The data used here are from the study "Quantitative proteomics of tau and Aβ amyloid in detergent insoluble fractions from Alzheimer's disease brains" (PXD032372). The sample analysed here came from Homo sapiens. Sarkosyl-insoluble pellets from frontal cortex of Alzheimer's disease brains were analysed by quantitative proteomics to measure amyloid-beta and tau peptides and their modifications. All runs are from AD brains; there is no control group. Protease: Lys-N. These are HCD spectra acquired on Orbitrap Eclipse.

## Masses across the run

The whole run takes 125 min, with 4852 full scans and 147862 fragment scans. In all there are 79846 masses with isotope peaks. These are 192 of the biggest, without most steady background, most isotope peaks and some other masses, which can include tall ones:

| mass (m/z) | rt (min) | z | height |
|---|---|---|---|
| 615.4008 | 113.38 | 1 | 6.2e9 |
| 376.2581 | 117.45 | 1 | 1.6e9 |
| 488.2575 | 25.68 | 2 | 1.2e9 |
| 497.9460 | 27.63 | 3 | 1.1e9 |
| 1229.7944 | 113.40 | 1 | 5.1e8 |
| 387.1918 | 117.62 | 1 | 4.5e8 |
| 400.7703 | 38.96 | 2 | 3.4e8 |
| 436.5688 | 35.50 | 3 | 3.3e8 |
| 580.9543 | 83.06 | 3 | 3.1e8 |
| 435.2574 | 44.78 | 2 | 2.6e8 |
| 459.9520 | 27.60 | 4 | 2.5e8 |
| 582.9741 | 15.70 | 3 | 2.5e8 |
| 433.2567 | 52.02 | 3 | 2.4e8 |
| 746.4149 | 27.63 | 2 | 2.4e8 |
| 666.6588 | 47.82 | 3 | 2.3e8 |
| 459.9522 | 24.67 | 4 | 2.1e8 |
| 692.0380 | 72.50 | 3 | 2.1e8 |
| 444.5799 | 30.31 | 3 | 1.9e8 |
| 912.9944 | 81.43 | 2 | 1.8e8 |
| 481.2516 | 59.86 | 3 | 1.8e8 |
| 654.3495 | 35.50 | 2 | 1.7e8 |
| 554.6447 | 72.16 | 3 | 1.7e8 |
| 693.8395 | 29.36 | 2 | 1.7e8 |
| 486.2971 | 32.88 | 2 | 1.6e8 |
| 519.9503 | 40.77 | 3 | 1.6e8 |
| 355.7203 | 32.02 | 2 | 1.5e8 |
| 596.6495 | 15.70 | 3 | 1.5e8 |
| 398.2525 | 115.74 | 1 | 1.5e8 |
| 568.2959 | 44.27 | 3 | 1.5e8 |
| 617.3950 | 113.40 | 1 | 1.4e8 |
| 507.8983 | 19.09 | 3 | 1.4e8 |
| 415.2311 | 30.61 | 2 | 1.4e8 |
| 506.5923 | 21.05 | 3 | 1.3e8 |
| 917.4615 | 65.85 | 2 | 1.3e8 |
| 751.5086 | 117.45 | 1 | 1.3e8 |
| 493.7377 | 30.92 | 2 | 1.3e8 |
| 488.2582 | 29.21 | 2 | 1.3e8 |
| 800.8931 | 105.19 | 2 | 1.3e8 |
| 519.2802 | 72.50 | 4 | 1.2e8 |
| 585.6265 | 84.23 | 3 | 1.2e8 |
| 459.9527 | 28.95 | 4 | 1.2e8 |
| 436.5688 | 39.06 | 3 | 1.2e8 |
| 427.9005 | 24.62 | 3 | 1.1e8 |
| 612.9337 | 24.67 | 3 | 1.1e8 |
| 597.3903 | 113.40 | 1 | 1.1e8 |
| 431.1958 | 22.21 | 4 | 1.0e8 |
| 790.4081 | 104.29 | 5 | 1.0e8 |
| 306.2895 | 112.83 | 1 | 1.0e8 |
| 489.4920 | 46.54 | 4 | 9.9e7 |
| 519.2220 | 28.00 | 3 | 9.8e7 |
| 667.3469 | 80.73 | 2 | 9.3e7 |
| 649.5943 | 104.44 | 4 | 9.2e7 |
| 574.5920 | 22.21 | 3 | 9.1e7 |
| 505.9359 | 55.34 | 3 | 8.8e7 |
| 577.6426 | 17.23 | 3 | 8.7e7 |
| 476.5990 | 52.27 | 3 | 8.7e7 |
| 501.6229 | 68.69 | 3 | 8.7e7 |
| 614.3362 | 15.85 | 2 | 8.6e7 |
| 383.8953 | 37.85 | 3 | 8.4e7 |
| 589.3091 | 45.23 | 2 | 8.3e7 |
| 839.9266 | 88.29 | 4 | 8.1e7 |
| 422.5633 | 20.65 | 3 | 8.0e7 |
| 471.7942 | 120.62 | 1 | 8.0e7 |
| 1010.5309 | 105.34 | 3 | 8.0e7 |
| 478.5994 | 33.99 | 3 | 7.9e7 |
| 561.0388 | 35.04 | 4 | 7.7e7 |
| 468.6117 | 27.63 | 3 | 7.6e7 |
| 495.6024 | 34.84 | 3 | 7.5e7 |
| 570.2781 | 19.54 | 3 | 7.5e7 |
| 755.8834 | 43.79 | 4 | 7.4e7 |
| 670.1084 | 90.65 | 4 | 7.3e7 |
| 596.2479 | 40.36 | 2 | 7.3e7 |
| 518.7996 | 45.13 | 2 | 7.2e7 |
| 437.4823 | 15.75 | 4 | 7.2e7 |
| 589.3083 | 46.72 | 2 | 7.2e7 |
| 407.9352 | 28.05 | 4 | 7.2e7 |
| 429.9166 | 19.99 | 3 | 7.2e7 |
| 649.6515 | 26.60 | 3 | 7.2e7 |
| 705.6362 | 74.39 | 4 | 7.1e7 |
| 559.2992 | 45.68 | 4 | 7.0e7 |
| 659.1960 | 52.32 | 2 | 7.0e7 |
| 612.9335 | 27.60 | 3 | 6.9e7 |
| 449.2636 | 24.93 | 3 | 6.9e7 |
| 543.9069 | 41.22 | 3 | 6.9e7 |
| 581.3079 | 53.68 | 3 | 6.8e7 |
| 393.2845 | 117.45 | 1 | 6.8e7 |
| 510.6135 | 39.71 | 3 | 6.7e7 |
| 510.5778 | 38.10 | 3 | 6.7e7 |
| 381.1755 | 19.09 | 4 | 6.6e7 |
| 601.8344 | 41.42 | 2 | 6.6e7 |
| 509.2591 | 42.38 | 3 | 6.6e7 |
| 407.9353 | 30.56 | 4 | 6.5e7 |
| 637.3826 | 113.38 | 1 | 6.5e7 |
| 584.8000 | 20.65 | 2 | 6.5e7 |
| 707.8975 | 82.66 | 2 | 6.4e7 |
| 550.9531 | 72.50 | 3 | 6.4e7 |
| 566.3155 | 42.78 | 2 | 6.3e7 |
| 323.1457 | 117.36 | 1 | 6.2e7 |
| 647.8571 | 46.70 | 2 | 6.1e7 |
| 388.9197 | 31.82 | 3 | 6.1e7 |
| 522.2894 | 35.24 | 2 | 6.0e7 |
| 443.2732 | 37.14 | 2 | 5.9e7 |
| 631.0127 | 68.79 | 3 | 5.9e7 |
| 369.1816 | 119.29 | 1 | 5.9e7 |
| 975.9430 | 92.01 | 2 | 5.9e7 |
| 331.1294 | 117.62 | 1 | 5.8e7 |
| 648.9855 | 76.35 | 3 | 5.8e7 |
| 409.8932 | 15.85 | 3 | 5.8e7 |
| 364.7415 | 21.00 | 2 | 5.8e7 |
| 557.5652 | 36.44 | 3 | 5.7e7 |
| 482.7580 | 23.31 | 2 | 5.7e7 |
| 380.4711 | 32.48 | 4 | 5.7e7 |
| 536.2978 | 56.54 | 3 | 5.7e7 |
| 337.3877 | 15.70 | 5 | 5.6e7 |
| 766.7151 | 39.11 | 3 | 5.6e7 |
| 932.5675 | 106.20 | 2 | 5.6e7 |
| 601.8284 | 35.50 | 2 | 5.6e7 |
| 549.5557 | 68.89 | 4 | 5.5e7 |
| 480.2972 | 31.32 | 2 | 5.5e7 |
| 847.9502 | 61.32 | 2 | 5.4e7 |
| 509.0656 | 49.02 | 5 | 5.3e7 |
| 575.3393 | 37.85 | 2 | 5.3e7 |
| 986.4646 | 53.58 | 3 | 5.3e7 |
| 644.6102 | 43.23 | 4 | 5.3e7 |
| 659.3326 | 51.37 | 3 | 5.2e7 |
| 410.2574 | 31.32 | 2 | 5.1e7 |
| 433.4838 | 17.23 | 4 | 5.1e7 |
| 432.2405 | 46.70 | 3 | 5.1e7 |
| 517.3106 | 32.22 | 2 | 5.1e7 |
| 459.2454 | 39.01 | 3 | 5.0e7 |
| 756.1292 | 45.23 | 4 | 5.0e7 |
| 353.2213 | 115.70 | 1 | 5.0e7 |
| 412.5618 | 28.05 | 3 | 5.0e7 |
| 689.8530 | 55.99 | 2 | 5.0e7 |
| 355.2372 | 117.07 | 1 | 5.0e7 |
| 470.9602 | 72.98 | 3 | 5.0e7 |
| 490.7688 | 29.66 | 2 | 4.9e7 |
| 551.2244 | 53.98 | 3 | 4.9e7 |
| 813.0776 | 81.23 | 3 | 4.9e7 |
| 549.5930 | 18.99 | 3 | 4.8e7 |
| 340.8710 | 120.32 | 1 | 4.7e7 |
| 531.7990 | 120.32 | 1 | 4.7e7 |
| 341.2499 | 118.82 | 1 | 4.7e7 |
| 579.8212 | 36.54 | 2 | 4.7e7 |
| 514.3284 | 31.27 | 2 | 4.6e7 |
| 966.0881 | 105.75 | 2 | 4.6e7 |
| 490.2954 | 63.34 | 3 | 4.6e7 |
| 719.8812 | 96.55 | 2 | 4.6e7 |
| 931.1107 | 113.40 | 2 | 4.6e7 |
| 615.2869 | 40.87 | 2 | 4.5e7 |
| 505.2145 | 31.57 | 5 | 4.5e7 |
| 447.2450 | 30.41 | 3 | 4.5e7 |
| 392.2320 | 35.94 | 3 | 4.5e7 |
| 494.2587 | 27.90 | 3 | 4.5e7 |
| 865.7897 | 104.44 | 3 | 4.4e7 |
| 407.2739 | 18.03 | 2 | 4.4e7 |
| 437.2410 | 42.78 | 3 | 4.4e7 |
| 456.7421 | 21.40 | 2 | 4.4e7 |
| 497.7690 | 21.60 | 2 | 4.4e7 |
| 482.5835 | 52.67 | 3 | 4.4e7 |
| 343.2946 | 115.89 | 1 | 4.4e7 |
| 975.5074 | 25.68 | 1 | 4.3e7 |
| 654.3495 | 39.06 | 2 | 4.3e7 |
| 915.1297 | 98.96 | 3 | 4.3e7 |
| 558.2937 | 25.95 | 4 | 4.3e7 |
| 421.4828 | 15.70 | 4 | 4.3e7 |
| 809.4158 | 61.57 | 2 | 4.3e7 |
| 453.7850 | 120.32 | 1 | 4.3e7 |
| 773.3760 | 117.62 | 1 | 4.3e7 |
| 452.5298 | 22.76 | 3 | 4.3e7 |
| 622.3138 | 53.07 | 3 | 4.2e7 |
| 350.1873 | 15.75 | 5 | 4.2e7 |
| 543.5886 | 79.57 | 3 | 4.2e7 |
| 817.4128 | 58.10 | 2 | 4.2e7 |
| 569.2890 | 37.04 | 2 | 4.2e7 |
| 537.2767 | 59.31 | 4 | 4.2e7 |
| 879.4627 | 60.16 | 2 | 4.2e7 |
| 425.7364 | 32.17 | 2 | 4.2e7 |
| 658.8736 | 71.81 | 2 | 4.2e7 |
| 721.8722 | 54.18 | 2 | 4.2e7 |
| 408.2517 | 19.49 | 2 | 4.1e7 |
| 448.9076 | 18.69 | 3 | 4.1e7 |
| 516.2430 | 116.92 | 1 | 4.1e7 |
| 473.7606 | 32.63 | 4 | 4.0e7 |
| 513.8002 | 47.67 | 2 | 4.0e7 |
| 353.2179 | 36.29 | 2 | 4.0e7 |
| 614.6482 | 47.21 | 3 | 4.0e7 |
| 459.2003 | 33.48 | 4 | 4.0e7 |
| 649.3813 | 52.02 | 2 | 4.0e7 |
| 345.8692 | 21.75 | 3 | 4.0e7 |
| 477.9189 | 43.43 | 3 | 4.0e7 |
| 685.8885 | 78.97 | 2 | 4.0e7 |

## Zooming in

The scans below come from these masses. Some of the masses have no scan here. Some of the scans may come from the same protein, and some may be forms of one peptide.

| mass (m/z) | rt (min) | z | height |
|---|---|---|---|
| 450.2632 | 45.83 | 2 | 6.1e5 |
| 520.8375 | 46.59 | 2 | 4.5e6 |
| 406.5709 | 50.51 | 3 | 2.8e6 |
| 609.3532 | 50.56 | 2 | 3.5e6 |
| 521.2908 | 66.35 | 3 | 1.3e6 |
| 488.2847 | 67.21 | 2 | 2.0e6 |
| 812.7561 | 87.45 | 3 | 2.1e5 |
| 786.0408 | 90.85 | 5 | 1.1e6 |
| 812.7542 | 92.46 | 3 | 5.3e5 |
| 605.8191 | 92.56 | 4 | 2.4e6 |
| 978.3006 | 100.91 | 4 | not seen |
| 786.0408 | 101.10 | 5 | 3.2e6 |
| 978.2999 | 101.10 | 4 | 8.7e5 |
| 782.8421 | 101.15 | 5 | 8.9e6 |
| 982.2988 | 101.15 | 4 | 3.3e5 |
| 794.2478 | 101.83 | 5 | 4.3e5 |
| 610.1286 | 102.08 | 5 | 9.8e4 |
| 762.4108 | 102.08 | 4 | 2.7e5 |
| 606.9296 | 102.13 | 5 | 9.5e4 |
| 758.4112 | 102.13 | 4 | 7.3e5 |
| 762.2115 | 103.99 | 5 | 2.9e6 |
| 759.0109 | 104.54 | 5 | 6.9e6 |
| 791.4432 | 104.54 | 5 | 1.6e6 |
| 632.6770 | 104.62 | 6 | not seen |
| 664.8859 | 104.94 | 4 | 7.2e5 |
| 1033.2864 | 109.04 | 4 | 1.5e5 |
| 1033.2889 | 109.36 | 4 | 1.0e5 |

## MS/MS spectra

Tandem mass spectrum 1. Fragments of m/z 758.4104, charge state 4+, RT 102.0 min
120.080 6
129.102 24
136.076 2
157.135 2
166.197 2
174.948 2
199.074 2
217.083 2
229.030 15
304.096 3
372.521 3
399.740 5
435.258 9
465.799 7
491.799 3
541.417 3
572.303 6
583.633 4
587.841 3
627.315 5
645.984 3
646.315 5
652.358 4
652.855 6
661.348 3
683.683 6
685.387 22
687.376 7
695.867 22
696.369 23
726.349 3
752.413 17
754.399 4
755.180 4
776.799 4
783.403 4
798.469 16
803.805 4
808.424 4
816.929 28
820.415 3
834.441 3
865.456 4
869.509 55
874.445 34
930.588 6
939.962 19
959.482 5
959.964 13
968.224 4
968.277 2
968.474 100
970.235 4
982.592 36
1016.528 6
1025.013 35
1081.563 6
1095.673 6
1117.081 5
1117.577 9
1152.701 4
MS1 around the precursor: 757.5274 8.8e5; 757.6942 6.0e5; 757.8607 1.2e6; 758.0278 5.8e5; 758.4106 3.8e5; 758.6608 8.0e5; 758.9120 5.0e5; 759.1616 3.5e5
Sequence: KSLQDIIAILGMDELSEEDKLTVSRAR
Confidence: 0.99
Lower-ranked matches: none found
From: ATP synthase F(1) complex subunit beta, mitochondrial (ATP5F1B, P06576)
Labelled peaks:
217.083	int(SE)
304.096	int(GMD)
399.740	b7++
435.258	b8++
465.799	y8++
491.799	b9++
572.303	b5+
645.984	y17+++
646.315	y17+++ iso1
652.358	y11++
652.855	y11++ iso1
683.683	y18+++
685.387	b6+
695.867	y12++
696.369	y12++ iso1
752.413	y13++
798.469	b7+
808.424	y14-NH3++
816.929	y14++
869.509	b8+
874.445	y15++
930.588	y8+
939.962	y16++
959.482	y17-H2O++
959.964	y17-NH3++
968.474	y17++
982.592	b9+
1025.013	y18++
1081.563	y19++
1095.673	b10+
1117.081	y20++
1117.577	y20++ iso1
1152.701	b11+

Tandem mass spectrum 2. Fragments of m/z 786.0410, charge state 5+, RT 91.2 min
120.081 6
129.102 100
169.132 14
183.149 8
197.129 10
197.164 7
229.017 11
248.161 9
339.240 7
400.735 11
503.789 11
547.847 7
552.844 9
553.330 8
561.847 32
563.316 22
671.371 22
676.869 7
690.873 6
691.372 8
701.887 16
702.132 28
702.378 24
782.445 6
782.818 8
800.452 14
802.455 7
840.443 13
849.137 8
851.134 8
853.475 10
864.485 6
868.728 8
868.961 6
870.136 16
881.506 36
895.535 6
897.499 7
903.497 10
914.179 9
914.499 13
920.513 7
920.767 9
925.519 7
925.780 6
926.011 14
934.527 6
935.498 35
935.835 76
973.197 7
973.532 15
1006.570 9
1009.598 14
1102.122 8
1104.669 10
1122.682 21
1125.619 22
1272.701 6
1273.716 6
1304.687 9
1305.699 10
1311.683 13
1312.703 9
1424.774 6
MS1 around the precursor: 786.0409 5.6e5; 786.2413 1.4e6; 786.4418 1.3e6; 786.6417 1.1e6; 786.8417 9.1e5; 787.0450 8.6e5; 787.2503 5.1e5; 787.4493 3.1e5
Sequence: KVLDSGAPIKIPVGPETLGRIM[Oxidation]NVIGEPIDERGPIKT
Confidence: 0.90
Lower-ranked matches: none found
From: ATP synthase F(1) complex subunit beta, mitochondrial (ATP5F1B, P06576)
Labelled peaks:
248.161	y2+
339.240	int(PIK)
400.735	y7++
552.844	b11-H2O++
553.330	b11-NH3++
561.847	b11++
563.316	y10++
671.371	b7+
782.445	precursor-H2O^5
800.452	y7+
851.134	y23+++
864.485	b9-NH3+
870.136	y24+++
881.506	b9+
934.527	b27+++
935.498	y26+++
935.835	y26+++ iso1
973.197	y27+++
973.532	y27+++ iso1
1006.570	b20-NH3++
1009.598	b10+
1104.669	b11-H2O+
1122.682	b11+
1125.619	y10+
1304.687	y24++
1311.683	y12+
1424.774	y13+

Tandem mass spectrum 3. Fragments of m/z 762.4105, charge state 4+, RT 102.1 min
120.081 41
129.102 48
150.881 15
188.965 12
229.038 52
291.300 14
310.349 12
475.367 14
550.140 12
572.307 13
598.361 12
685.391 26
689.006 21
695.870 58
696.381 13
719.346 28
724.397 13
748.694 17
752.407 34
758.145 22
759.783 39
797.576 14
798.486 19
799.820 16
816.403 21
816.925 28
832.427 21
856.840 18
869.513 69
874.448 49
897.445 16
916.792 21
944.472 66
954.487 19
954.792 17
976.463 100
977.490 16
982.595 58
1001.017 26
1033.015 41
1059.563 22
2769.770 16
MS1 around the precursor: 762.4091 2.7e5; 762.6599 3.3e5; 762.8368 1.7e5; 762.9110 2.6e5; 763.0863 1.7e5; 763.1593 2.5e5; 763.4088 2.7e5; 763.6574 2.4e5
Compared with scan 1, this peptide measures about 16.00 Da heavier. Shared peaks include scan 1's b6+, b7+, b8+, b9+, y12++, y13++, y14++ and y15++. Shifted by that mass, divided by the ion's charge: scan 1's y17++ to 976.463, y18++ to 1033.015, y18+++ to 689.006.
Sequence: KSLQDIIAILGM[Oxidation]DELSEEDKLTVSRAR
Confidence: 0.90
Lower-ranked matches: none found
From: ATP synthase F(1) complex subunit beta, mitochondrial (ATP5F1B, P06576)
Labelled peaks:
572.307	b5+
685.391	b6+
689.006	y18+++
695.870	y12++
752.407	y13++
758.145	precursor-NH3++++
798.486	b7+
816.925	y14++
869.513	b8+
874.448	y15++
944.472	y17-CH4SO++
976.463	y17++
982.595	b9+
1001.017	y18-CH4SO++
1033.015	y18++

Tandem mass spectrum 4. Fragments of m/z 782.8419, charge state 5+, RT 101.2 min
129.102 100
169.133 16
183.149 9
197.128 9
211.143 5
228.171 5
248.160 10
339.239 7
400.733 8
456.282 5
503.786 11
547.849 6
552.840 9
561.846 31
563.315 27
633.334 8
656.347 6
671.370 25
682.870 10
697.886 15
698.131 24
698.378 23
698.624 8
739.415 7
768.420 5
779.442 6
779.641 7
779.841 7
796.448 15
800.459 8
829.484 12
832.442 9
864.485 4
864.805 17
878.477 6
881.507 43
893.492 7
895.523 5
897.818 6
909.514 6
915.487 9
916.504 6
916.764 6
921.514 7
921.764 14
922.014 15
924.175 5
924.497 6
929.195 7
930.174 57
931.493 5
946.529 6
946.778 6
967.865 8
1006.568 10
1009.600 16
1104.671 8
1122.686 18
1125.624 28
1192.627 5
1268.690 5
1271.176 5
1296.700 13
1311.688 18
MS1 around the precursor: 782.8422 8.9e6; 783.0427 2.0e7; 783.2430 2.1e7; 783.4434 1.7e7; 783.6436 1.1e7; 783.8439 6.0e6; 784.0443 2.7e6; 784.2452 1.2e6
Relative to scan 2, the neutral mass is about 16.00 Da lighter. The peaks in common include scan 2's b11+, b11++, y2+, y7+, y7++, y10+, y10++ and y12+. Moved by the same mass, divided by the ion's charge: scan 2's b27+++ to 929.195, y24++ to 1296.700, y24+++ to 864.805, y26+++ to 930.174, y27+++ to 967.865.
Sequence: KVLDSGAPIKIPVGPETLGRIMNVIGEPIDERGPIKT
Confidence: 0.90
Lower-ranked matches: none found
From: ATP synthase F(1) complex subunit beta, mitochondrial (ATP5F1B, P06576)
Labelled peaks:
169.133	int(PV-CO)
197.128	int(PV)
211.143	b2-NH3+
228.171	b2+
248.160	y2+
339.239	int(PIK)
400.733	y7++
456.282	b4+
552.840	b11-H2O++
561.846	b11++
563.315	y10++
656.347	y12++
671.370	b7+
768.420	b8+
779.442	precursor-NH3^5
779.641	precursor-NH3^5 iso1
779.841	precursor-NH3^5 iso2
796.448	b23+++
800.459	y7+
829.484	b24+++
864.485	b9-NH3+
864.805	y24+++
881.507	b9+
897.818	y25+++
915.487	y8+
929.195	b27+++
930.174	y26+++
967.865	y27+++
1006.568	b20-NH3++
1009.600	b10+
1104.671	b11-H2O+
1122.686	b11+
1125.624	y10+
1296.700	y24++
1311.688	y12+

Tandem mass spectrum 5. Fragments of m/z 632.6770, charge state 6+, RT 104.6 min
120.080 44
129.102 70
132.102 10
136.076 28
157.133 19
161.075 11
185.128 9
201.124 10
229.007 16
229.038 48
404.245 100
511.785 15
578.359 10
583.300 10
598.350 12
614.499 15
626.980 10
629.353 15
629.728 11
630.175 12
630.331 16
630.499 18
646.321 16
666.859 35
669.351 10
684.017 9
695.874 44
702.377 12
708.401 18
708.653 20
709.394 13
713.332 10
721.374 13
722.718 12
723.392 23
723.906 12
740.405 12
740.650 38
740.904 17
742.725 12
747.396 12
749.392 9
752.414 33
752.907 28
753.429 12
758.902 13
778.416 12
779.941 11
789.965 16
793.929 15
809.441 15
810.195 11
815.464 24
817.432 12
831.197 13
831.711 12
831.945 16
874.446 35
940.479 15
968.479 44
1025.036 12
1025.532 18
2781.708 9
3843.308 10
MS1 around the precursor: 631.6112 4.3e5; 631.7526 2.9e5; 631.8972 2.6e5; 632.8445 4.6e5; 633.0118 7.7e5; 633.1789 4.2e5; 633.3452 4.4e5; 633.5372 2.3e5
Against scan 1, this peptide measures about 760.41 Da heavier. Shared peaks include scan 1's y12++, y13++, y15++ and y17++. Shifted by that mass, divided by the ion's charge: that scan's b7++ to 779.941 (b13++ here), b8++ to 815.464 (b14++ here).
Sequence: KILQDYKSLQDIIAILGMDELSEEDKLTVSRAR
Confidence: 0.90
Lower-ranked matches: none found
From: ATP synthase F(1) complex subunit beta, mitochondrial (ATP5F1B, P06576)
Labelled peaks:
136.076	immonium Y
583.300	y15+++
598.350	b5+
626.980	y16+++
666.859	b11++
695.874	y12++
721.374	y19+++
723.392	b12++
752.414	y13++
779.941	b13++
815.464	b14++
874.446	y15++
968.479	y17++
1025.036	y18++
1025.532	y18++ iso1

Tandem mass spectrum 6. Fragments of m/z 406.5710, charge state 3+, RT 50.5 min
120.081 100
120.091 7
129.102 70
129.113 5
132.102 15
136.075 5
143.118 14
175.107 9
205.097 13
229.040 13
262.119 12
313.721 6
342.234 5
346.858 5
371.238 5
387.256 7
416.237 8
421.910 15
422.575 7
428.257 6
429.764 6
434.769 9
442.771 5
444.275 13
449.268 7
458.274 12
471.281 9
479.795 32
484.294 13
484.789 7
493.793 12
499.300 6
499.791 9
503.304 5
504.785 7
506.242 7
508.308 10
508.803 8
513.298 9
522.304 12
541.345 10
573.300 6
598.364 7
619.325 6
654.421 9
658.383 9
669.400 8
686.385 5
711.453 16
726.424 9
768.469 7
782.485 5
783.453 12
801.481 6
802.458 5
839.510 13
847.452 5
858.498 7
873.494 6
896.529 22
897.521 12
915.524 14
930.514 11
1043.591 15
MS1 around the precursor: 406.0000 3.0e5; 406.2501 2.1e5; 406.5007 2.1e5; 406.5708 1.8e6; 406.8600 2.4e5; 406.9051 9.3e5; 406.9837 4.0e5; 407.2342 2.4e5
Sequence: KGGKIGLFGGAGVG
Confidence: 0.99
Lower-ranked matches: none found
From: ATP synthase F(1) complex subunit beta, mitochondrial (ATP5F1B, P06576)
Labelled peaks:
120.081	immonium F
175.107	y2+
262.119	int(FGG)
371.238	b4+
429.764	b9++
449.268	b10-H2O++
458.274	b10++
484.789	b11-H2O++
493.793	b11++
513.298	b12-H2O++
522.304	b12++
541.345	b6+
654.421	b7+
847.452	y10+
897.521	b10-H2O+
915.524	b10+
1043.591	b12+

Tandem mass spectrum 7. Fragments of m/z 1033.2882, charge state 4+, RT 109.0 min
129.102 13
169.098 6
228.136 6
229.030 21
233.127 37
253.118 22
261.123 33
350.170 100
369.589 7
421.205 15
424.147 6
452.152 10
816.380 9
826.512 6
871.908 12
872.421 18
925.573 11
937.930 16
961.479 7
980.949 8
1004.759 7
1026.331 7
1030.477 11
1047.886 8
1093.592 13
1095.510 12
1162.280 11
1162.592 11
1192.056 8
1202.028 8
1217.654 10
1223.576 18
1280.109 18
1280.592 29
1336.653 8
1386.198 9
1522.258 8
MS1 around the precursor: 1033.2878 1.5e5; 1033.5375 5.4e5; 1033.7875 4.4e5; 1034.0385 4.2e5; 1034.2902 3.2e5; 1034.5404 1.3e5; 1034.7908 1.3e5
Sequence: KQFAPIHAEAPEFM[Oxidation]EMSVEQEILVTGIKVVDLLAPYA
Confidence: 0.70
Lower-ranked matches: KQFAPIHAEAPEFMEM[Oxidation]SVEQEILVTGIKVVDLLAPYA (confidence 0.20)
Same sequence; the site is what is uncertain.
From: ATP synthase F(1) complex subunit beta, mitochondrial (ATP5F1B, P06576)
Labelled peaks, taking the likeliest candidate:
169.098	int(AP)
233.127	int(PY-CO)
253.118	y2+
261.123	int(PY)
350.170	y3+
421.205	y4+
871.908	b15++
980.949	b17++
1030.477	b18++
1093.592	b10+
1223.576	b21++
1280.109	b22++
1336.653	b23++
1386.198	b24++

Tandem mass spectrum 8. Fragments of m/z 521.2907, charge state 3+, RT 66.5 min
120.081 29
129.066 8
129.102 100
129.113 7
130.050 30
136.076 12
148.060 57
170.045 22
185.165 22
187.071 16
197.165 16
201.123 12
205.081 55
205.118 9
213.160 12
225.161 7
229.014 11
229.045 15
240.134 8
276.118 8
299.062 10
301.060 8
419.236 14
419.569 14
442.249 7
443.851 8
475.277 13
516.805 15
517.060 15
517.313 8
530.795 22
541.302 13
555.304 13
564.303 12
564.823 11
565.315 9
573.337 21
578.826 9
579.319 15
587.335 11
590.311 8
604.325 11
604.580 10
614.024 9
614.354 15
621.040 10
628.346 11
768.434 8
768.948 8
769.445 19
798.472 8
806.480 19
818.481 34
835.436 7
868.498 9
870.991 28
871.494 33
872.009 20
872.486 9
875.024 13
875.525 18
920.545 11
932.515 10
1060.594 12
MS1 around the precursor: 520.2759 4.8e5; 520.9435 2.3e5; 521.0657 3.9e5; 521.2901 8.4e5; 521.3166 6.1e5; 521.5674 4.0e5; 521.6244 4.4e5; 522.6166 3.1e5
Sequence: KETIKGFQQILAGE
Confidence: 0.90
Lower-ranked matches: none found
From: ATP synthase F(1) complex subunit beta, mitochondrial (ATP5F1B, P06576)
Labelled peaks:
120.081	immonium F
130.050	y1-H2O+
148.060	y1+
187.071	y2-H2O+
205.081	y2+
240.134	b2-H2O+
276.118	y3+
530.795	b9++
578.826	b10-NH3++
587.335	b10++
932.515	b8+
1060.594	b9+

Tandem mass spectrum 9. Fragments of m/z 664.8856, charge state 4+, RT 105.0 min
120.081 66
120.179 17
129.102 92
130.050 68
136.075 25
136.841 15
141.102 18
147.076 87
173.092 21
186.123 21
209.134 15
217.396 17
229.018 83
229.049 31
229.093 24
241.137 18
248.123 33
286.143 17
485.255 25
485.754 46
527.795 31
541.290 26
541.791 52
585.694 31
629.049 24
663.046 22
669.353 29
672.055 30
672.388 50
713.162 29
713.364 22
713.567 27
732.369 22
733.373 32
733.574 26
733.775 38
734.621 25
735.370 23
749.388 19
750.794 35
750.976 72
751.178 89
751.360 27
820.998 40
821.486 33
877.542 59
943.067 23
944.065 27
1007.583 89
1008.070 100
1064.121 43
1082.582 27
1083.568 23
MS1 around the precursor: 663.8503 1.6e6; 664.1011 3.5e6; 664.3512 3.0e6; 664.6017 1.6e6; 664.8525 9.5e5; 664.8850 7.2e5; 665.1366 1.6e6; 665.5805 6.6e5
Sequence: KGGKIGLFGGAGVGKTVLIMELINNVA
Confidence: 0.60
Lower-ranked matches: none found
From: ATP synthase F(1) complex subunit beta, mitochondrial (ATP5F1B, P06576), if the peptide is right
Labelled peaks:
120.081	immonium F
186.123	b2+
286.143	y3-NH3+
629.049	b20+++
672.055	b21+++
672.388	b21+++ iso1
820.998	b18++
877.542	b19++
943.067	b20++
1007.583	b21++
1064.121	b22++

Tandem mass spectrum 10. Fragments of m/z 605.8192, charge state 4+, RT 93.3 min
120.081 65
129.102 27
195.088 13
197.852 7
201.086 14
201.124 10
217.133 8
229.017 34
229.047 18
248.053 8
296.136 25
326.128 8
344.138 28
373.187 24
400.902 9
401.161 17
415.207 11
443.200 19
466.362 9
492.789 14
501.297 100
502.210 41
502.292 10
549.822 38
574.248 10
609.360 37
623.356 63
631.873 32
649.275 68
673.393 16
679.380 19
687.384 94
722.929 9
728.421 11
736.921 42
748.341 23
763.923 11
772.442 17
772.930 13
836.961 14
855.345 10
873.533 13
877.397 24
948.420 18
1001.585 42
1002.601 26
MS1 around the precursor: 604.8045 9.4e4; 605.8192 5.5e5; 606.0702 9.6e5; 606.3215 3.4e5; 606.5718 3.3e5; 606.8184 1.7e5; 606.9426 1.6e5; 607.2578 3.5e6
Sequence: KIQRFLSQPFQVAEVFTGHMG
Confidence: 0.99
Lower-ranked matches: none found
From: ATP synthase F(1) complex subunit beta, mitochondrial (ATP5F1B, P06576)
Labelled peaks:
120.081	immonium F
195.088	int(GH)
201.086	y4++
201.124	int(LS)
296.136	int(TGH)
326.128	y3-H2O+
344.138	y3+
373.187	int(QPF)
401.161	y4+
443.200	int(FTGH)
492.789	b8-NH3++
501.297	b8++
502.210	y5+
549.822	b9++
623.356	b10++
649.275	y6+
687.384	b11++
736.921	b12++
748.341	y7+
763.923	b13-NH3++
772.442	b13++
836.961	b14++
873.533	b7+
877.397	y8+
948.420	y9+
1001.585	b8+

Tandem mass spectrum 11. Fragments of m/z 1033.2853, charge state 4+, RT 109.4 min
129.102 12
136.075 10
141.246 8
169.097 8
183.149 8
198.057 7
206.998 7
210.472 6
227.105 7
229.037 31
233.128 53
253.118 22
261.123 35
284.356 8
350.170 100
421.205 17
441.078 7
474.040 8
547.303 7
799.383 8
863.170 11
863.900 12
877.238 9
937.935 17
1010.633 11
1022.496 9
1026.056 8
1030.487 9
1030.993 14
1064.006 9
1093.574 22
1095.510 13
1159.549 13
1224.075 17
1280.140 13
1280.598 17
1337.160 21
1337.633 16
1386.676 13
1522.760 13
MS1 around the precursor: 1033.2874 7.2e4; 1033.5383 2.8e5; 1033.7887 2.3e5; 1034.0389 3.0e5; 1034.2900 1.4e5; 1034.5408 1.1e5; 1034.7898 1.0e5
Sequence: KQFAPIHAEAPEFMEM[Oxidation]SVEQEILVTGIKVVDLLAPYA
Confidence: 0.45
Lower-ranked matches: KQFAPIHAEAPEFM[Oxidation]EMSVEQEILVTGIKVVDLLAPYA (confidence 0.15)
Same sequence; the site is what is uncertain.
From: ATP synthase F(1) complex subunit beta, mitochondrial (ATP5F1B, P06576), if the peptide is right
Labelled peaks, taking the likeliest candidate:
136.075	immonium Y
253.118	y2+
350.170	y3+
421.205	y4+
547.303	b10++
799.383	b14++
863.900	b15++
1030.487	b18++
1030.993	b18++ iso1
1093.574	b10+

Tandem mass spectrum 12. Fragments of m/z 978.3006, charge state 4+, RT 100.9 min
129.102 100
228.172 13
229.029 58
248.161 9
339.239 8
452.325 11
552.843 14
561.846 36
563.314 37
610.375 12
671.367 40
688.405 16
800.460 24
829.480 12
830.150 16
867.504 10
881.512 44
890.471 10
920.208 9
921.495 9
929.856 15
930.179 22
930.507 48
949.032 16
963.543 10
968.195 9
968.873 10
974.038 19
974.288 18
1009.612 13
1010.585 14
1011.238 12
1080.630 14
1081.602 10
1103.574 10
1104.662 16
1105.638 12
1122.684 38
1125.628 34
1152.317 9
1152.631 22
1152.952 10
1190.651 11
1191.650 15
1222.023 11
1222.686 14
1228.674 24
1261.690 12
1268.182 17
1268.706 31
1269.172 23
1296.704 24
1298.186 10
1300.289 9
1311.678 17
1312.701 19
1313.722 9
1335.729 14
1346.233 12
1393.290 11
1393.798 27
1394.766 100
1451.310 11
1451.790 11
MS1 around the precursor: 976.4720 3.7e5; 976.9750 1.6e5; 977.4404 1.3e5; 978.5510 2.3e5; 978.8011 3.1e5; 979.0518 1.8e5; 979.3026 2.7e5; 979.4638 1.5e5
Same neutral mass as scan 4, in a different charge state and at about the same time. Shared peaks include scan 4's b24+++, y2+, y7+, y10+, y10++, y12+, y24++ and y26+++.
Sequence: KVLDSGAPIKIPVGPETLGRIMNVIGEPIDERGPIKT
Confidence: 0.90
Lower-ranked matches: none found
From: ATP synthase F(1) complex subunit beta, mitochondrial (ATP5F1B, P06576)
Labelled peaks:
228.172	b2+
248.161	y2+
339.239	int(PIK)
452.325	int(PIKI)
552.843	b11-H2O++
561.846	b11++
563.314	y10++
610.375	b12++
671.367	b7+
688.405	b14++
800.460	y7+
829.480	b24+++
881.512	b9+
930.179	y26+++
930.507	y26+++ iso1
974.038	precursor-NH3++++
974.288	precursor-NH3++++ iso1
1009.612	b10+
1010.585	y28+++
1080.630	y30+++
1104.662	b11-H2O+
1122.684	b11+
1125.628	y10+
1152.317	y33+++
1190.651	y34+++
1268.182	y23++
1296.704	y24++
1311.678	y12+
1346.233	y25++
1393.290	b27++
1393.798	b27++ iso1
1394.766	y26++
1451.310	y27++

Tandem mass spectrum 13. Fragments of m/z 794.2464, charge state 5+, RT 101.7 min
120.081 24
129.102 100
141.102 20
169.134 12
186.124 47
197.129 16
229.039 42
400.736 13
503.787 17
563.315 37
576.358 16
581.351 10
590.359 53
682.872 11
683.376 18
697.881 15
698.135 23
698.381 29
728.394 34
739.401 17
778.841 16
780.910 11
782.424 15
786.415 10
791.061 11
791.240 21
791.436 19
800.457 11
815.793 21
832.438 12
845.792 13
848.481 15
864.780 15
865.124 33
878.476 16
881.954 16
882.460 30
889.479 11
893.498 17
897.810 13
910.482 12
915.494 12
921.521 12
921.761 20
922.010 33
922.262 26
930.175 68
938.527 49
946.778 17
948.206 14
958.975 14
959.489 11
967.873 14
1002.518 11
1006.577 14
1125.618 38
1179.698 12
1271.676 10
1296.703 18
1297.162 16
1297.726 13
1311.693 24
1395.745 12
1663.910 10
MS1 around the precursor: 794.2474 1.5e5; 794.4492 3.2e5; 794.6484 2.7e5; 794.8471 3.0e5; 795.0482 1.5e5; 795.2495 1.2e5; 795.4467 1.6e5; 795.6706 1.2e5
Sequence: [Carbamidomethyl]-KVLDSGAPIKIPVGPETLGRIMNVIGEPIDERGPIKT
Confidence: 0.10
Lower-ranked matches: KVLD[Carbamidomethyl]SGAPIKIPVGPETLGRIMNVIGEPIDERGPIKT (confidence 0.10); K[Carbamidomethyl]VLDSGAPIKIPVGPETLGRIMNVIGEPIDERGPIKT (confidence 0.10)
Same sequence; the site is what is uncertain.
From: ATP synthase F(1) complex subunit beta, mitochondrial (ATP5F1B, P06576), if the peptide is right
Labelled peaks, taking the likeliest candidate:
186.124	b1+
400.736	y7++
563.315	y10++
581.351	b11-H2O++
590.359	b11++
728.394	b7+
800.457	y7+
845.792	y23+++
848.481	b24+++
897.810	y25+++
915.494	y8+
921.521	b9-NH3+
930.175	y26+++
938.527	b9+
948.206	b27+++
967.873	y27+++
1125.618	y10+
1179.698	b11+
1296.703	y24++
1311.693	y12+

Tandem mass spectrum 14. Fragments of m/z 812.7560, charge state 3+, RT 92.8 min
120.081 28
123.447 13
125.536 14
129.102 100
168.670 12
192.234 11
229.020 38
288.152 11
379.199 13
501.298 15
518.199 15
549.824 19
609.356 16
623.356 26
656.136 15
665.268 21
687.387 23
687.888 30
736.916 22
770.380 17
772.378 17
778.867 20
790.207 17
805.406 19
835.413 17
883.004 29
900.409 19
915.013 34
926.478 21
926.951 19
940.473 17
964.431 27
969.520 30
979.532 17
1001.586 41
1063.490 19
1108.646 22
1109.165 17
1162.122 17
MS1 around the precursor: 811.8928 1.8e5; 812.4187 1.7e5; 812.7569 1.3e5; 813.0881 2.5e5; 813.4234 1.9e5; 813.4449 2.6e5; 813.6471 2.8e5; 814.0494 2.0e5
Against scan 10, the neutral mass is about 16.00 Da heavier. The peaks in common include that scan's b8+, b8++, b9++, b10++, b11++ and b12++. Shifted by that mass: that scan's y5+ to 518.199, y6+ to 665.268, y9+ to 964.431.
Sequence: KIQRFLSQPFQVAEVFTGHM[Oxidation]G
Confidence: 0.90
Lower-ranked matches: none found
From: ATP synthase F(1) complex subunit beta, mitochondrial (ATP5F1B, P06576)
Labelled peaks:
120.081	immonium F
501.298	b8++
518.199	y5+
549.824	b9++
623.356	b10++
665.268	y6+
687.387	b11++
687.888	b11++ iso1
736.916	b12++
964.431	y9+
1001.586	b8+
1063.490	y10+

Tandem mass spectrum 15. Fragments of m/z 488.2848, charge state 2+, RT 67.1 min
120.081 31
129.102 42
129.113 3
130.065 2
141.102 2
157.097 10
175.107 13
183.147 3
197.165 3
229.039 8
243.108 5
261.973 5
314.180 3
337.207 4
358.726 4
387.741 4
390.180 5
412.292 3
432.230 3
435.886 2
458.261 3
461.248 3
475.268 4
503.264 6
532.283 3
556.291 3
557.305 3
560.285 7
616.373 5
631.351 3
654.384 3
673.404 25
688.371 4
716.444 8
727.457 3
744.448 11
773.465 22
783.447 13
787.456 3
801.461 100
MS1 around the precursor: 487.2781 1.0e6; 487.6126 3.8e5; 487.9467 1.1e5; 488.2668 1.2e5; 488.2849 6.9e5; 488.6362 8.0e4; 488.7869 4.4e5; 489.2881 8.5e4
Relative to scan 6, the neutral mass is about 242.14 Da lighter. Shared peaks include that scan's y2+. Shifted by that mass, divided by the ion's charge: that scan's b7+ to 412.292 (b4+ here), b10+ to 673.404 (b7+ here), b10++ to 337.207 (b7++ here), b12+ to 801.461 (b9+ here).
Sequence: KIGLFGGAGVG
Confidence: 0.99
Lower-ranked matches: none found
From: ATP synthase F(1) complex subunit beta, mitochondrial (ATP5F1B, P06576)
Labelled peaks:
120.081	immonium F
157.097	y2-H2O+
175.107	y2+
243.108	int(GGAG)
337.207	b7++
412.292	b4+
616.373	b6+
673.404	b7+
716.444	a8+
744.448	b8+
773.465	a9+
783.447	b9-H2O+
801.461	b9+

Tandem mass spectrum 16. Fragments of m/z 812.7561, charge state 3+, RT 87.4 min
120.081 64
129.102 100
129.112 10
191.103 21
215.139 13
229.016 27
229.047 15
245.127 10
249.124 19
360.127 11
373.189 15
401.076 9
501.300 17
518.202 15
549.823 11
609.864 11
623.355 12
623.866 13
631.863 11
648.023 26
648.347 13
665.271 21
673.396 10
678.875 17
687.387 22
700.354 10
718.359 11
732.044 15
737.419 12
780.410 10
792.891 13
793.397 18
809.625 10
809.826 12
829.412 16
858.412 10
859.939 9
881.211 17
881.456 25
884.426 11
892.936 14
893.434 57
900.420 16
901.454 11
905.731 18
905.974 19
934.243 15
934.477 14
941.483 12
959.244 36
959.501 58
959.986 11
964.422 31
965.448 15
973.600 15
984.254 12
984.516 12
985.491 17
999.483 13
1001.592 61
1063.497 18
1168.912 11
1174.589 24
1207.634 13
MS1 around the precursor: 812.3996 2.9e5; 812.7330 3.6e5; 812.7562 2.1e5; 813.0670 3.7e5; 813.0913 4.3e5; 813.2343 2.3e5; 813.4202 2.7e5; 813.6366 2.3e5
Same precursor as scan 14, but 5 min earlier. Recurring here: that scan's b8++, b9++, b10++, b11++, y5+, y6+, y9+ and y10+.
Sequence: KIQRFLSQPFQVAEVFTGHM[Oxidation]G
Confidence: 0.90
Lower-ranked matches: none found
From: ATP synthase F(1) complex subunit beta, mitochondrial (ATP5F1B, P06576)
Labelled peaks:
120.081	immonium F
129.112	immonium R
360.127	y3+
373.189	int(QPF)
501.300	b8++
518.202	y5+
549.823	b9++
623.355	b10++
665.271	y6+
678.875	b11-NH3++
687.387	b11++
900.420	y9-CH4SO+
964.422	y9+
973.600	a8+
999.483	y10-CH4SO+
1001.592	b8+
1063.497	y10+

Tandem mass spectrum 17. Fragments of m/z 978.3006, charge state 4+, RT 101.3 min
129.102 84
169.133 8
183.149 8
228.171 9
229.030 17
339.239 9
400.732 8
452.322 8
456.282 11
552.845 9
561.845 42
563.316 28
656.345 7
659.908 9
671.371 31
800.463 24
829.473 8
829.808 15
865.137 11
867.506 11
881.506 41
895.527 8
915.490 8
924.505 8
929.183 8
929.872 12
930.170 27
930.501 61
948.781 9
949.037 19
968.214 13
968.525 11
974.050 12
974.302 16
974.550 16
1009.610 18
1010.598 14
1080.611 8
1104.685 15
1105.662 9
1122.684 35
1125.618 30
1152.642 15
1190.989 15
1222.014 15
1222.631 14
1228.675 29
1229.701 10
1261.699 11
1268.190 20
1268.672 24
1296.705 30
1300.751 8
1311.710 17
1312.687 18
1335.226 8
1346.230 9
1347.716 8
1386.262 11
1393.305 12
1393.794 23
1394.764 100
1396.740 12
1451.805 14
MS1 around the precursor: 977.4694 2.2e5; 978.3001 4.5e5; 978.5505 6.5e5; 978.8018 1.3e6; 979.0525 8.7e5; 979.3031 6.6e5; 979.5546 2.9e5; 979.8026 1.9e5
The same precursor as scan 12 and at about the same time. The peaks in common include that scan's y7+, y10+, y10++, y23++, y24++, y25++, y26++ and y26+++.
Sequence: KVLDSGAPIKIPVGPETLGRIMNVIGEPIDERGPIKT
Confidence: 0.90
Lower-ranked matches: none found
From: ATP synthase F(1) complex subunit beta, mitochondrial (ATP5F1B, P06576)
Labelled peaks:
228.171	b2+
339.239	int(PIK)
400.732	y7++
452.322	int(PIKI)
456.282	b4+
552.845	b11-H2O++
561.845	b11++
563.316	y10++
656.345	y12++
659.908	b13++
671.371	b7+
800.463	y7+
829.473	b24+++
829.808	b24+++ iso1
881.506	b9+
915.490	y8+
929.183	b27+++
930.170	y26+++
930.501	y26+++ iso1
974.050	precursor-NH3++++
974.302	precursor-NH3++++ iso1
974.550	precursor-NH3++++ iso2
1009.610	b10+
1080.611	b31+++
1104.685	b11-H2O+
1105.662	b11-NH3+
1122.684	b11+
1125.618	y10+
1268.190	y23++
1296.705	y24++
1311.710	y12+
1346.230	y25++
1386.262	y26-NH3++
1393.305	b27++
1394.764	y26++

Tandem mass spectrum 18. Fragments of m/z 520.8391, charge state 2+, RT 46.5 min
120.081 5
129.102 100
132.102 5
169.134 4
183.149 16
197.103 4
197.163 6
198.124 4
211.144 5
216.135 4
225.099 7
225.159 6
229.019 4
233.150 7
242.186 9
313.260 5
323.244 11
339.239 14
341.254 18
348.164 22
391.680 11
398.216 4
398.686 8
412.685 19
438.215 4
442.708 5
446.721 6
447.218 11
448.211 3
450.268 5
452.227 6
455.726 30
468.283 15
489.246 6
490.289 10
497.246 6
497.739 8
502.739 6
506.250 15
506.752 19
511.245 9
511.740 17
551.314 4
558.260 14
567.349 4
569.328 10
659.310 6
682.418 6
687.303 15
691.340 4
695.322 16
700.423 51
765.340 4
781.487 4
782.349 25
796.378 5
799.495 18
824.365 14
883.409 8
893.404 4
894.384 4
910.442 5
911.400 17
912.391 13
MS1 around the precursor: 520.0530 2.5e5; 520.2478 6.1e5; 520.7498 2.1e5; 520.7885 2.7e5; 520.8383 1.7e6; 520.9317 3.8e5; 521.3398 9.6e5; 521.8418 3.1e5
Sequence: KLVPLKETI
Confidence: 0.99
Lower-ranked matches: none found
From: ATP synthase F(1) complex subunit beta, mitochondrial (ATP5F1B, P06576)
Labelled peaks:
132.102	y1+
211.144	b4-NH3++
225.159	b2-NH3+
233.150	y2+
242.186	b2+
313.260	a3+
323.244	b3-H2O+
339.239	int(PLK)
341.254	b3+
468.283	int(PLKE)
490.289	y4+
569.328	int(PLKET)
682.418	y6-H2O+
700.423	y6+
781.487	y7-H2O+
799.495	y7+

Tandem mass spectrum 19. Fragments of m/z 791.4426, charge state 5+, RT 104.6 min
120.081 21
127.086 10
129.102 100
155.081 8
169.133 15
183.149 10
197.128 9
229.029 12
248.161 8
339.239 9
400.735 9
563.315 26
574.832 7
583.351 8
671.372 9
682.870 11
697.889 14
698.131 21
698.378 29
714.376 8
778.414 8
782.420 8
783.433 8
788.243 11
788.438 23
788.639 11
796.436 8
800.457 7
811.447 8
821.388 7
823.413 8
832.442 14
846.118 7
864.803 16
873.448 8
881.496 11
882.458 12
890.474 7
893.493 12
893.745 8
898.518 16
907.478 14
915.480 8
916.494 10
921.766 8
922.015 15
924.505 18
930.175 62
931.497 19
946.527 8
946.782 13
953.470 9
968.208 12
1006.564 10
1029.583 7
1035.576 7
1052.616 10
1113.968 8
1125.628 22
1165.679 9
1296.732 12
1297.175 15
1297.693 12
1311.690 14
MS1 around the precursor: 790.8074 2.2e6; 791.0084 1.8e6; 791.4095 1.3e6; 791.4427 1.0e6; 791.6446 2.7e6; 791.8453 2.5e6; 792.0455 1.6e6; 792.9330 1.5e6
Sequence: no peptide assigned

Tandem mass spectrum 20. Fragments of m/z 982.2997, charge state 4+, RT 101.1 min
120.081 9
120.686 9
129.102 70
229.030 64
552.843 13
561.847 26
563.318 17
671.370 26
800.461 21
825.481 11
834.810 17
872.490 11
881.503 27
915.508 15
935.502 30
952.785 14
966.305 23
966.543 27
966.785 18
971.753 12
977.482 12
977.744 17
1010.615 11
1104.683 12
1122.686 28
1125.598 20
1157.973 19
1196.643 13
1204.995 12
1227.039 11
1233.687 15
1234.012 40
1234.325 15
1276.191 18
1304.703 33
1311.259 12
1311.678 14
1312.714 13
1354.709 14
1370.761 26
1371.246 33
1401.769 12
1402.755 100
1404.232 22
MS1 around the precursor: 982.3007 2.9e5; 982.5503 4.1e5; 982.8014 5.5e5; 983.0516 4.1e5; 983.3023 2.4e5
The same neutral mass as scan 2, at another charge, but 10 min later. The peaks in common include scan 2's b9+, b11+, b11++, y7+, y10++, y12+, y24++ and y26+++.
Sequence: KVLDSGAPIKIPVGPETLGRIM[Oxidation]NVIGEPIDERGPIKT
Confidence: 0.90
Lower-ranked matches: none found
From: ATP synthase F(1) complex subunit beta, mitochondrial (ATP5F1B, P06576)
Labelled peaks:
552.843	b11-H2O++
561.847	b11++
563.318	y10++
671.370	b7+
800.461	y7+
834.810	b24+++
872.490	b25+++
881.503	b9+
935.502	y26+++
966.305	precursor-CH4SO++++
1104.683	b11-H2O+
1122.686	b11+
1233.687	y35+++
1234.012	y35+++ iso1
1276.191	y23++
1304.703	y24++
1311.678	y12+
1402.755	y26++

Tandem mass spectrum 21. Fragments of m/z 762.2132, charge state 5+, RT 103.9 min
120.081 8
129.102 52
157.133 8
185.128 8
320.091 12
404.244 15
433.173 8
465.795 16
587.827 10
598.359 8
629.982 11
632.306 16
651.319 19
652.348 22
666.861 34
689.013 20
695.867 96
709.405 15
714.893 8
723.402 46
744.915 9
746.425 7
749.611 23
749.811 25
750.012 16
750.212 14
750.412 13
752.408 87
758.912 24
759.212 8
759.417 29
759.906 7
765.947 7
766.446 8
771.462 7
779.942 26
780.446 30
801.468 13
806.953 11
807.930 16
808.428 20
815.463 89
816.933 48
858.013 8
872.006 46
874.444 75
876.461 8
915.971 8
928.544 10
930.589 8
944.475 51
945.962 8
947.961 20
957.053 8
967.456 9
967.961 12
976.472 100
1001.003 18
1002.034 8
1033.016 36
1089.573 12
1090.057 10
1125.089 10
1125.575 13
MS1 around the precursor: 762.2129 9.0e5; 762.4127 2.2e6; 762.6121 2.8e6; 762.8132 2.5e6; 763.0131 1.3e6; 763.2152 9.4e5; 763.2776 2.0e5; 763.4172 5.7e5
Against scan 5, this peptide measures about 16.01 Da heavier. Recurring here: scan 5's b5+, b11++, b12++, b13++, b14++, y12++, y13++ and y15++. Moved by the same mass, divided by the ion's charge: that scan's y16+++ to 632.306, y17++ to 976.472.
Sequence: KILQDYKSLQDIIAILGM[Oxidation]DELSEEDKLTVSRAR
Confidence: 0.90
Lower-ranked matches: none found
From: ATP synthase F(1) complex subunit beta, mitochondrial (ATP5F1B, P06576)
Labelled peaks:
157.133	int(IA-CO)
185.128	int(IA)
320.091	int(GM[Oxidation]D)
433.173	int(LGM[Oxidation]D)
465.795	y8++
587.827	y10++
598.359	b5+
632.306	y16+++
651.319	y17+++
652.348	y11++
666.861	b11++
689.013	y18+++
695.867	y12++
714.893	b12-NH3++
723.402	b12++
752.408	y13++
779.942	b13++
780.446	b13++ iso1
806.953	b14-NH3++
807.930	y14-H2O++
808.428	y14-NH3++
815.463	b14++
816.933	y14++
872.006	b15++
874.444	y15++
928.544	b16++
930.589	y8+
944.475	y17-CH4SO++
947.961	y16++
957.053	b17++
967.456	y17-H2O++
967.961	y17-NH3++
976.472	y17++
1033.016	y18++
1089.573	y19++
1125.089	y20++

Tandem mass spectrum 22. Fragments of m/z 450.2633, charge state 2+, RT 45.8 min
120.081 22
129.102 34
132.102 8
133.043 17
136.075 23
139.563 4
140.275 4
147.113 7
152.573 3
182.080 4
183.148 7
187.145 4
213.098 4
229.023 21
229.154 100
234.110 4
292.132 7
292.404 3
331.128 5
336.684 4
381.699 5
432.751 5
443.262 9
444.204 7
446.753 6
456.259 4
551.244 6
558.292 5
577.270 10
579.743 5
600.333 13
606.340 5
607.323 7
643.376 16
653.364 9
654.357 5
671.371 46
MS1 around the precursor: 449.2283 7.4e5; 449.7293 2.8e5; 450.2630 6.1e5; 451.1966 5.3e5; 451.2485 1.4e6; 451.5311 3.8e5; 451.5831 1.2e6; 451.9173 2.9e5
Sequence: KVLDSGAPI
Confidence: 0.90
Lower-ranked matches: none found
From: ATP synthase F(1) complex subunit beta, mitochondrial (ATP5F1B, P06576)
Labelled peaks:
132.102	y1+
229.154	y2+
600.333	b6+
643.376	a7+
653.364	b7-H2O+
654.357	b7-NH3+
671.371	b7+

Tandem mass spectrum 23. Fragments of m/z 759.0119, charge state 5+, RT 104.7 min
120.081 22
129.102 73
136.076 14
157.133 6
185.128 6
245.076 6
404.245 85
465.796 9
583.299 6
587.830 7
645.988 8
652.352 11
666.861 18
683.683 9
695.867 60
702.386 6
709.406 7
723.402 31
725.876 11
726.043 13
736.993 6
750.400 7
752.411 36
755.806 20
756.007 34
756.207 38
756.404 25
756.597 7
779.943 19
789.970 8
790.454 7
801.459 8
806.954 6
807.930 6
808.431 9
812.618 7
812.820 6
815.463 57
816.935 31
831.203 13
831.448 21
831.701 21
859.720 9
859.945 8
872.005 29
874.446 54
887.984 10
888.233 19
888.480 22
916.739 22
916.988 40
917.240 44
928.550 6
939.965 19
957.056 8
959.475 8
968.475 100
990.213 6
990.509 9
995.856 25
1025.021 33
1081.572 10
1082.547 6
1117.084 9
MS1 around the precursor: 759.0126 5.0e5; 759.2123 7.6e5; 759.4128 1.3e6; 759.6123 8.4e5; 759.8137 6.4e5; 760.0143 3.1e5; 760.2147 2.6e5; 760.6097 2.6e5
Same neutral mass as scan 5, in a different charge state and at about the same time. Recurring here: scan 5's b13++, b14++, y12++, y13++, y15++, y15+++, y17++ and y18++.
Sequence: KILQDYKSLQDIIAILGMDELSEEDKLTVSRAR
Confidence: 0.90
Lower-ranked matches: none found
From: ATP synthase F(1) complex subunit beta, mitochondrial (ATP5F1B, P06576)
Labelled peaks:
136.076	immonium Y
157.133	int(IA-CO)
185.128	int(IA)
245.076	int(DE)
465.796	y8++
583.299	y15+++
587.830	y10++
645.988	y17+++
652.352	y11++
666.861	b11++
683.683	y18+++
695.867	y12++
723.402	b12++
752.411	y13++
779.943	b13++
806.954	b14-NH3++
807.930	y14-H2O++
808.431	y14-H2O++ iso1
815.463	b14++
816.935	y14++
872.005	b15++
874.446	y15++
928.550	b16++
939.965	y16++
957.056	b17++
959.475	y17-H2O++
968.475	y17++
1025.021	y18++
1081.572	y19++
1117.084	y20++

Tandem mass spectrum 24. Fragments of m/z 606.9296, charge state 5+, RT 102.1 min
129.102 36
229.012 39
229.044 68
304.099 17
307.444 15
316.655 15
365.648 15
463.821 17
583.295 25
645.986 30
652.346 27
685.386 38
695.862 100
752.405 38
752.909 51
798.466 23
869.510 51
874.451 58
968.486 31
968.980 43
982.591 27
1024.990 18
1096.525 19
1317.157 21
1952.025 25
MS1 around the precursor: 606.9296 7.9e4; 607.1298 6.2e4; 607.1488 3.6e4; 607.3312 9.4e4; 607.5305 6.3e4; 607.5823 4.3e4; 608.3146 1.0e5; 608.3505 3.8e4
Same neutral mass as scan 1, in a different charge state and at about the same time. Recurring here: scan 1's b8+, b9+, y11++, y12++, y13++, y15++, y17++ and y17+++.
Sequence: KSLQDIIAILGMDELSEEDKLTVSRAR
Confidence: 0.90
Lower-ranked matches: none found
From: ATP synthase F(1) complex subunit beta, mitochondrial (ATP5F1B, P06576)
Labelled peaks:
583.295	y15+++
645.986	y17+++
652.346	y11++
685.386	b6+
695.862	y12++
752.405	y13++
752.909	y13++ iso1
798.466	b7+
869.510	b8+
874.451	y15++
968.486	y17++
968.980	y17++ iso1
982.591	b9+

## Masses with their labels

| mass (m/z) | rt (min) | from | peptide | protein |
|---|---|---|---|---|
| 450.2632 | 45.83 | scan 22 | KVLDSGAPI | ATP5F1B |
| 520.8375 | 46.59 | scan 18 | KLVPLKETI | ATP5F1B |
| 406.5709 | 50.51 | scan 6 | KGGKIGLFGGAGVG | ATP5F1B |
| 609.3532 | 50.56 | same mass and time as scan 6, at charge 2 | KGGKIGLFGGAGVG | ATP5F1B |
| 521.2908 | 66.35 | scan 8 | KETIKGFQQILAGE | ATP5F1B |
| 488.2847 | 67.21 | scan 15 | KIGLFGGAGVG | ATP5F1B |
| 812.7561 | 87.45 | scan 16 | KIQRFLSQPFQVAEVFTGHM[Oxidation]G | ATP5F1B |
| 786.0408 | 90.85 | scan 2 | KVLDSGAPIKIPVGPETLGRIM[Oxidation]NVIGEPIDERGPIKT | ATP5F1B |
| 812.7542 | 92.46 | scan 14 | KIQRFLSQPFQVAEVFTGHM[Oxidation]G | ATP5F1B |
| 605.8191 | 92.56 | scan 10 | KIQRFLSQPFQVAEVFTGHMG | ATP5F1B |
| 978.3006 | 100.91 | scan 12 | KVLDSGAPIKIPVGPETLGRIMNVIGEPIDERGPIKT | ATP5F1B |
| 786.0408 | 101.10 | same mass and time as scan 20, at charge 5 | KVLDSGAPIKIPVGPETLGRIM[Oxidation]NVIGEPIDERGPIKT | ATP5F1B |
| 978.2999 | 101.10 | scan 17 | KVLDSGAPIKIPVGPETLGRIMNVIGEPIDERGPIKT | ATP5F1B |
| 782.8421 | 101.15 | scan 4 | KVLDSGAPIKIPVGPETLGRIMNVIGEPIDERGPIKT | ATP5F1B |
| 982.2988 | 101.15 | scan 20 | KVLDSGAPIKIPVGPETLGRIM[Oxidation]NVIGEPIDERGPIKT | ATP5F1B |
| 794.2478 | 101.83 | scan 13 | [Carbamidomethyl]-KVLDSGAPIKIPVGPETLGRIMNVIGEPIDERGPIKT (only a guess) | ATP5F1B, if the peptide is right |
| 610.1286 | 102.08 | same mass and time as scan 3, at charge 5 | KSLQDIIAILGM[Oxidation]DELSEEDKLTVSRAR | ATP5F1B |
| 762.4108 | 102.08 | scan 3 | KSLQDIIAILGM[Oxidation]DELSEEDKLTVSRAR | ATP5F1B |
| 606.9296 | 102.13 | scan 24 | KSLQDIIAILGMDELSEEDKLTVSRAR | ATP5F1B |
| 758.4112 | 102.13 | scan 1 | KSLQDIIAILGMDELSEEDKLTVSRAR | ATP5F1B |
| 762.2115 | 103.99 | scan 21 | KILQDYKSLQDIIAILGM[Oxidation]DELSEEDKLTVSRAR | ATP5F1B |
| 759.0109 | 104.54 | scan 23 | KILQDYKSLQDIIAILGMDELSEEDKLTVSRAR | ATP5F1B |
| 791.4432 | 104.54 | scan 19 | unknown | - |
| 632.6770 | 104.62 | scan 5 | KILQDYKSLQDIIAILGMDELSEEDKLTVSRAR | ATP5F1B |
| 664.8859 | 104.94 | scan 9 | KGGKIGLFGGAGVGKTVLIMELINNVA (uncertain) | ATP5F1B, if the peptide is right |
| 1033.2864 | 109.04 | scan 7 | KQFAPIHAEAPEFM[Oxidation]EMSVEQEILVTGIKVVDLLAPYA (site uncertain) | ATP5F1B |
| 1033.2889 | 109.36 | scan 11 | KQFAPIHAEAPEFMEM[Oxidation]SVEQEILVTGIKVVDLLAPYA (only a guess) | ATP5F1B, if the peptide is right |

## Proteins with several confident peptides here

- Scans 1, 2, 3, 4, 5, 6, 7, 8, 10, 12, 14, 15, 16, 17, 18, 20, 21, 22, 23 and 24: 10 peptides of ATP synthase F(1) complex subunit beta, mitochondrial (ATP5F1B, P06576). These scans cover residues 124-211 and 426-498 of its 529 residues. Scans 9, 11 and 13 may belong here too.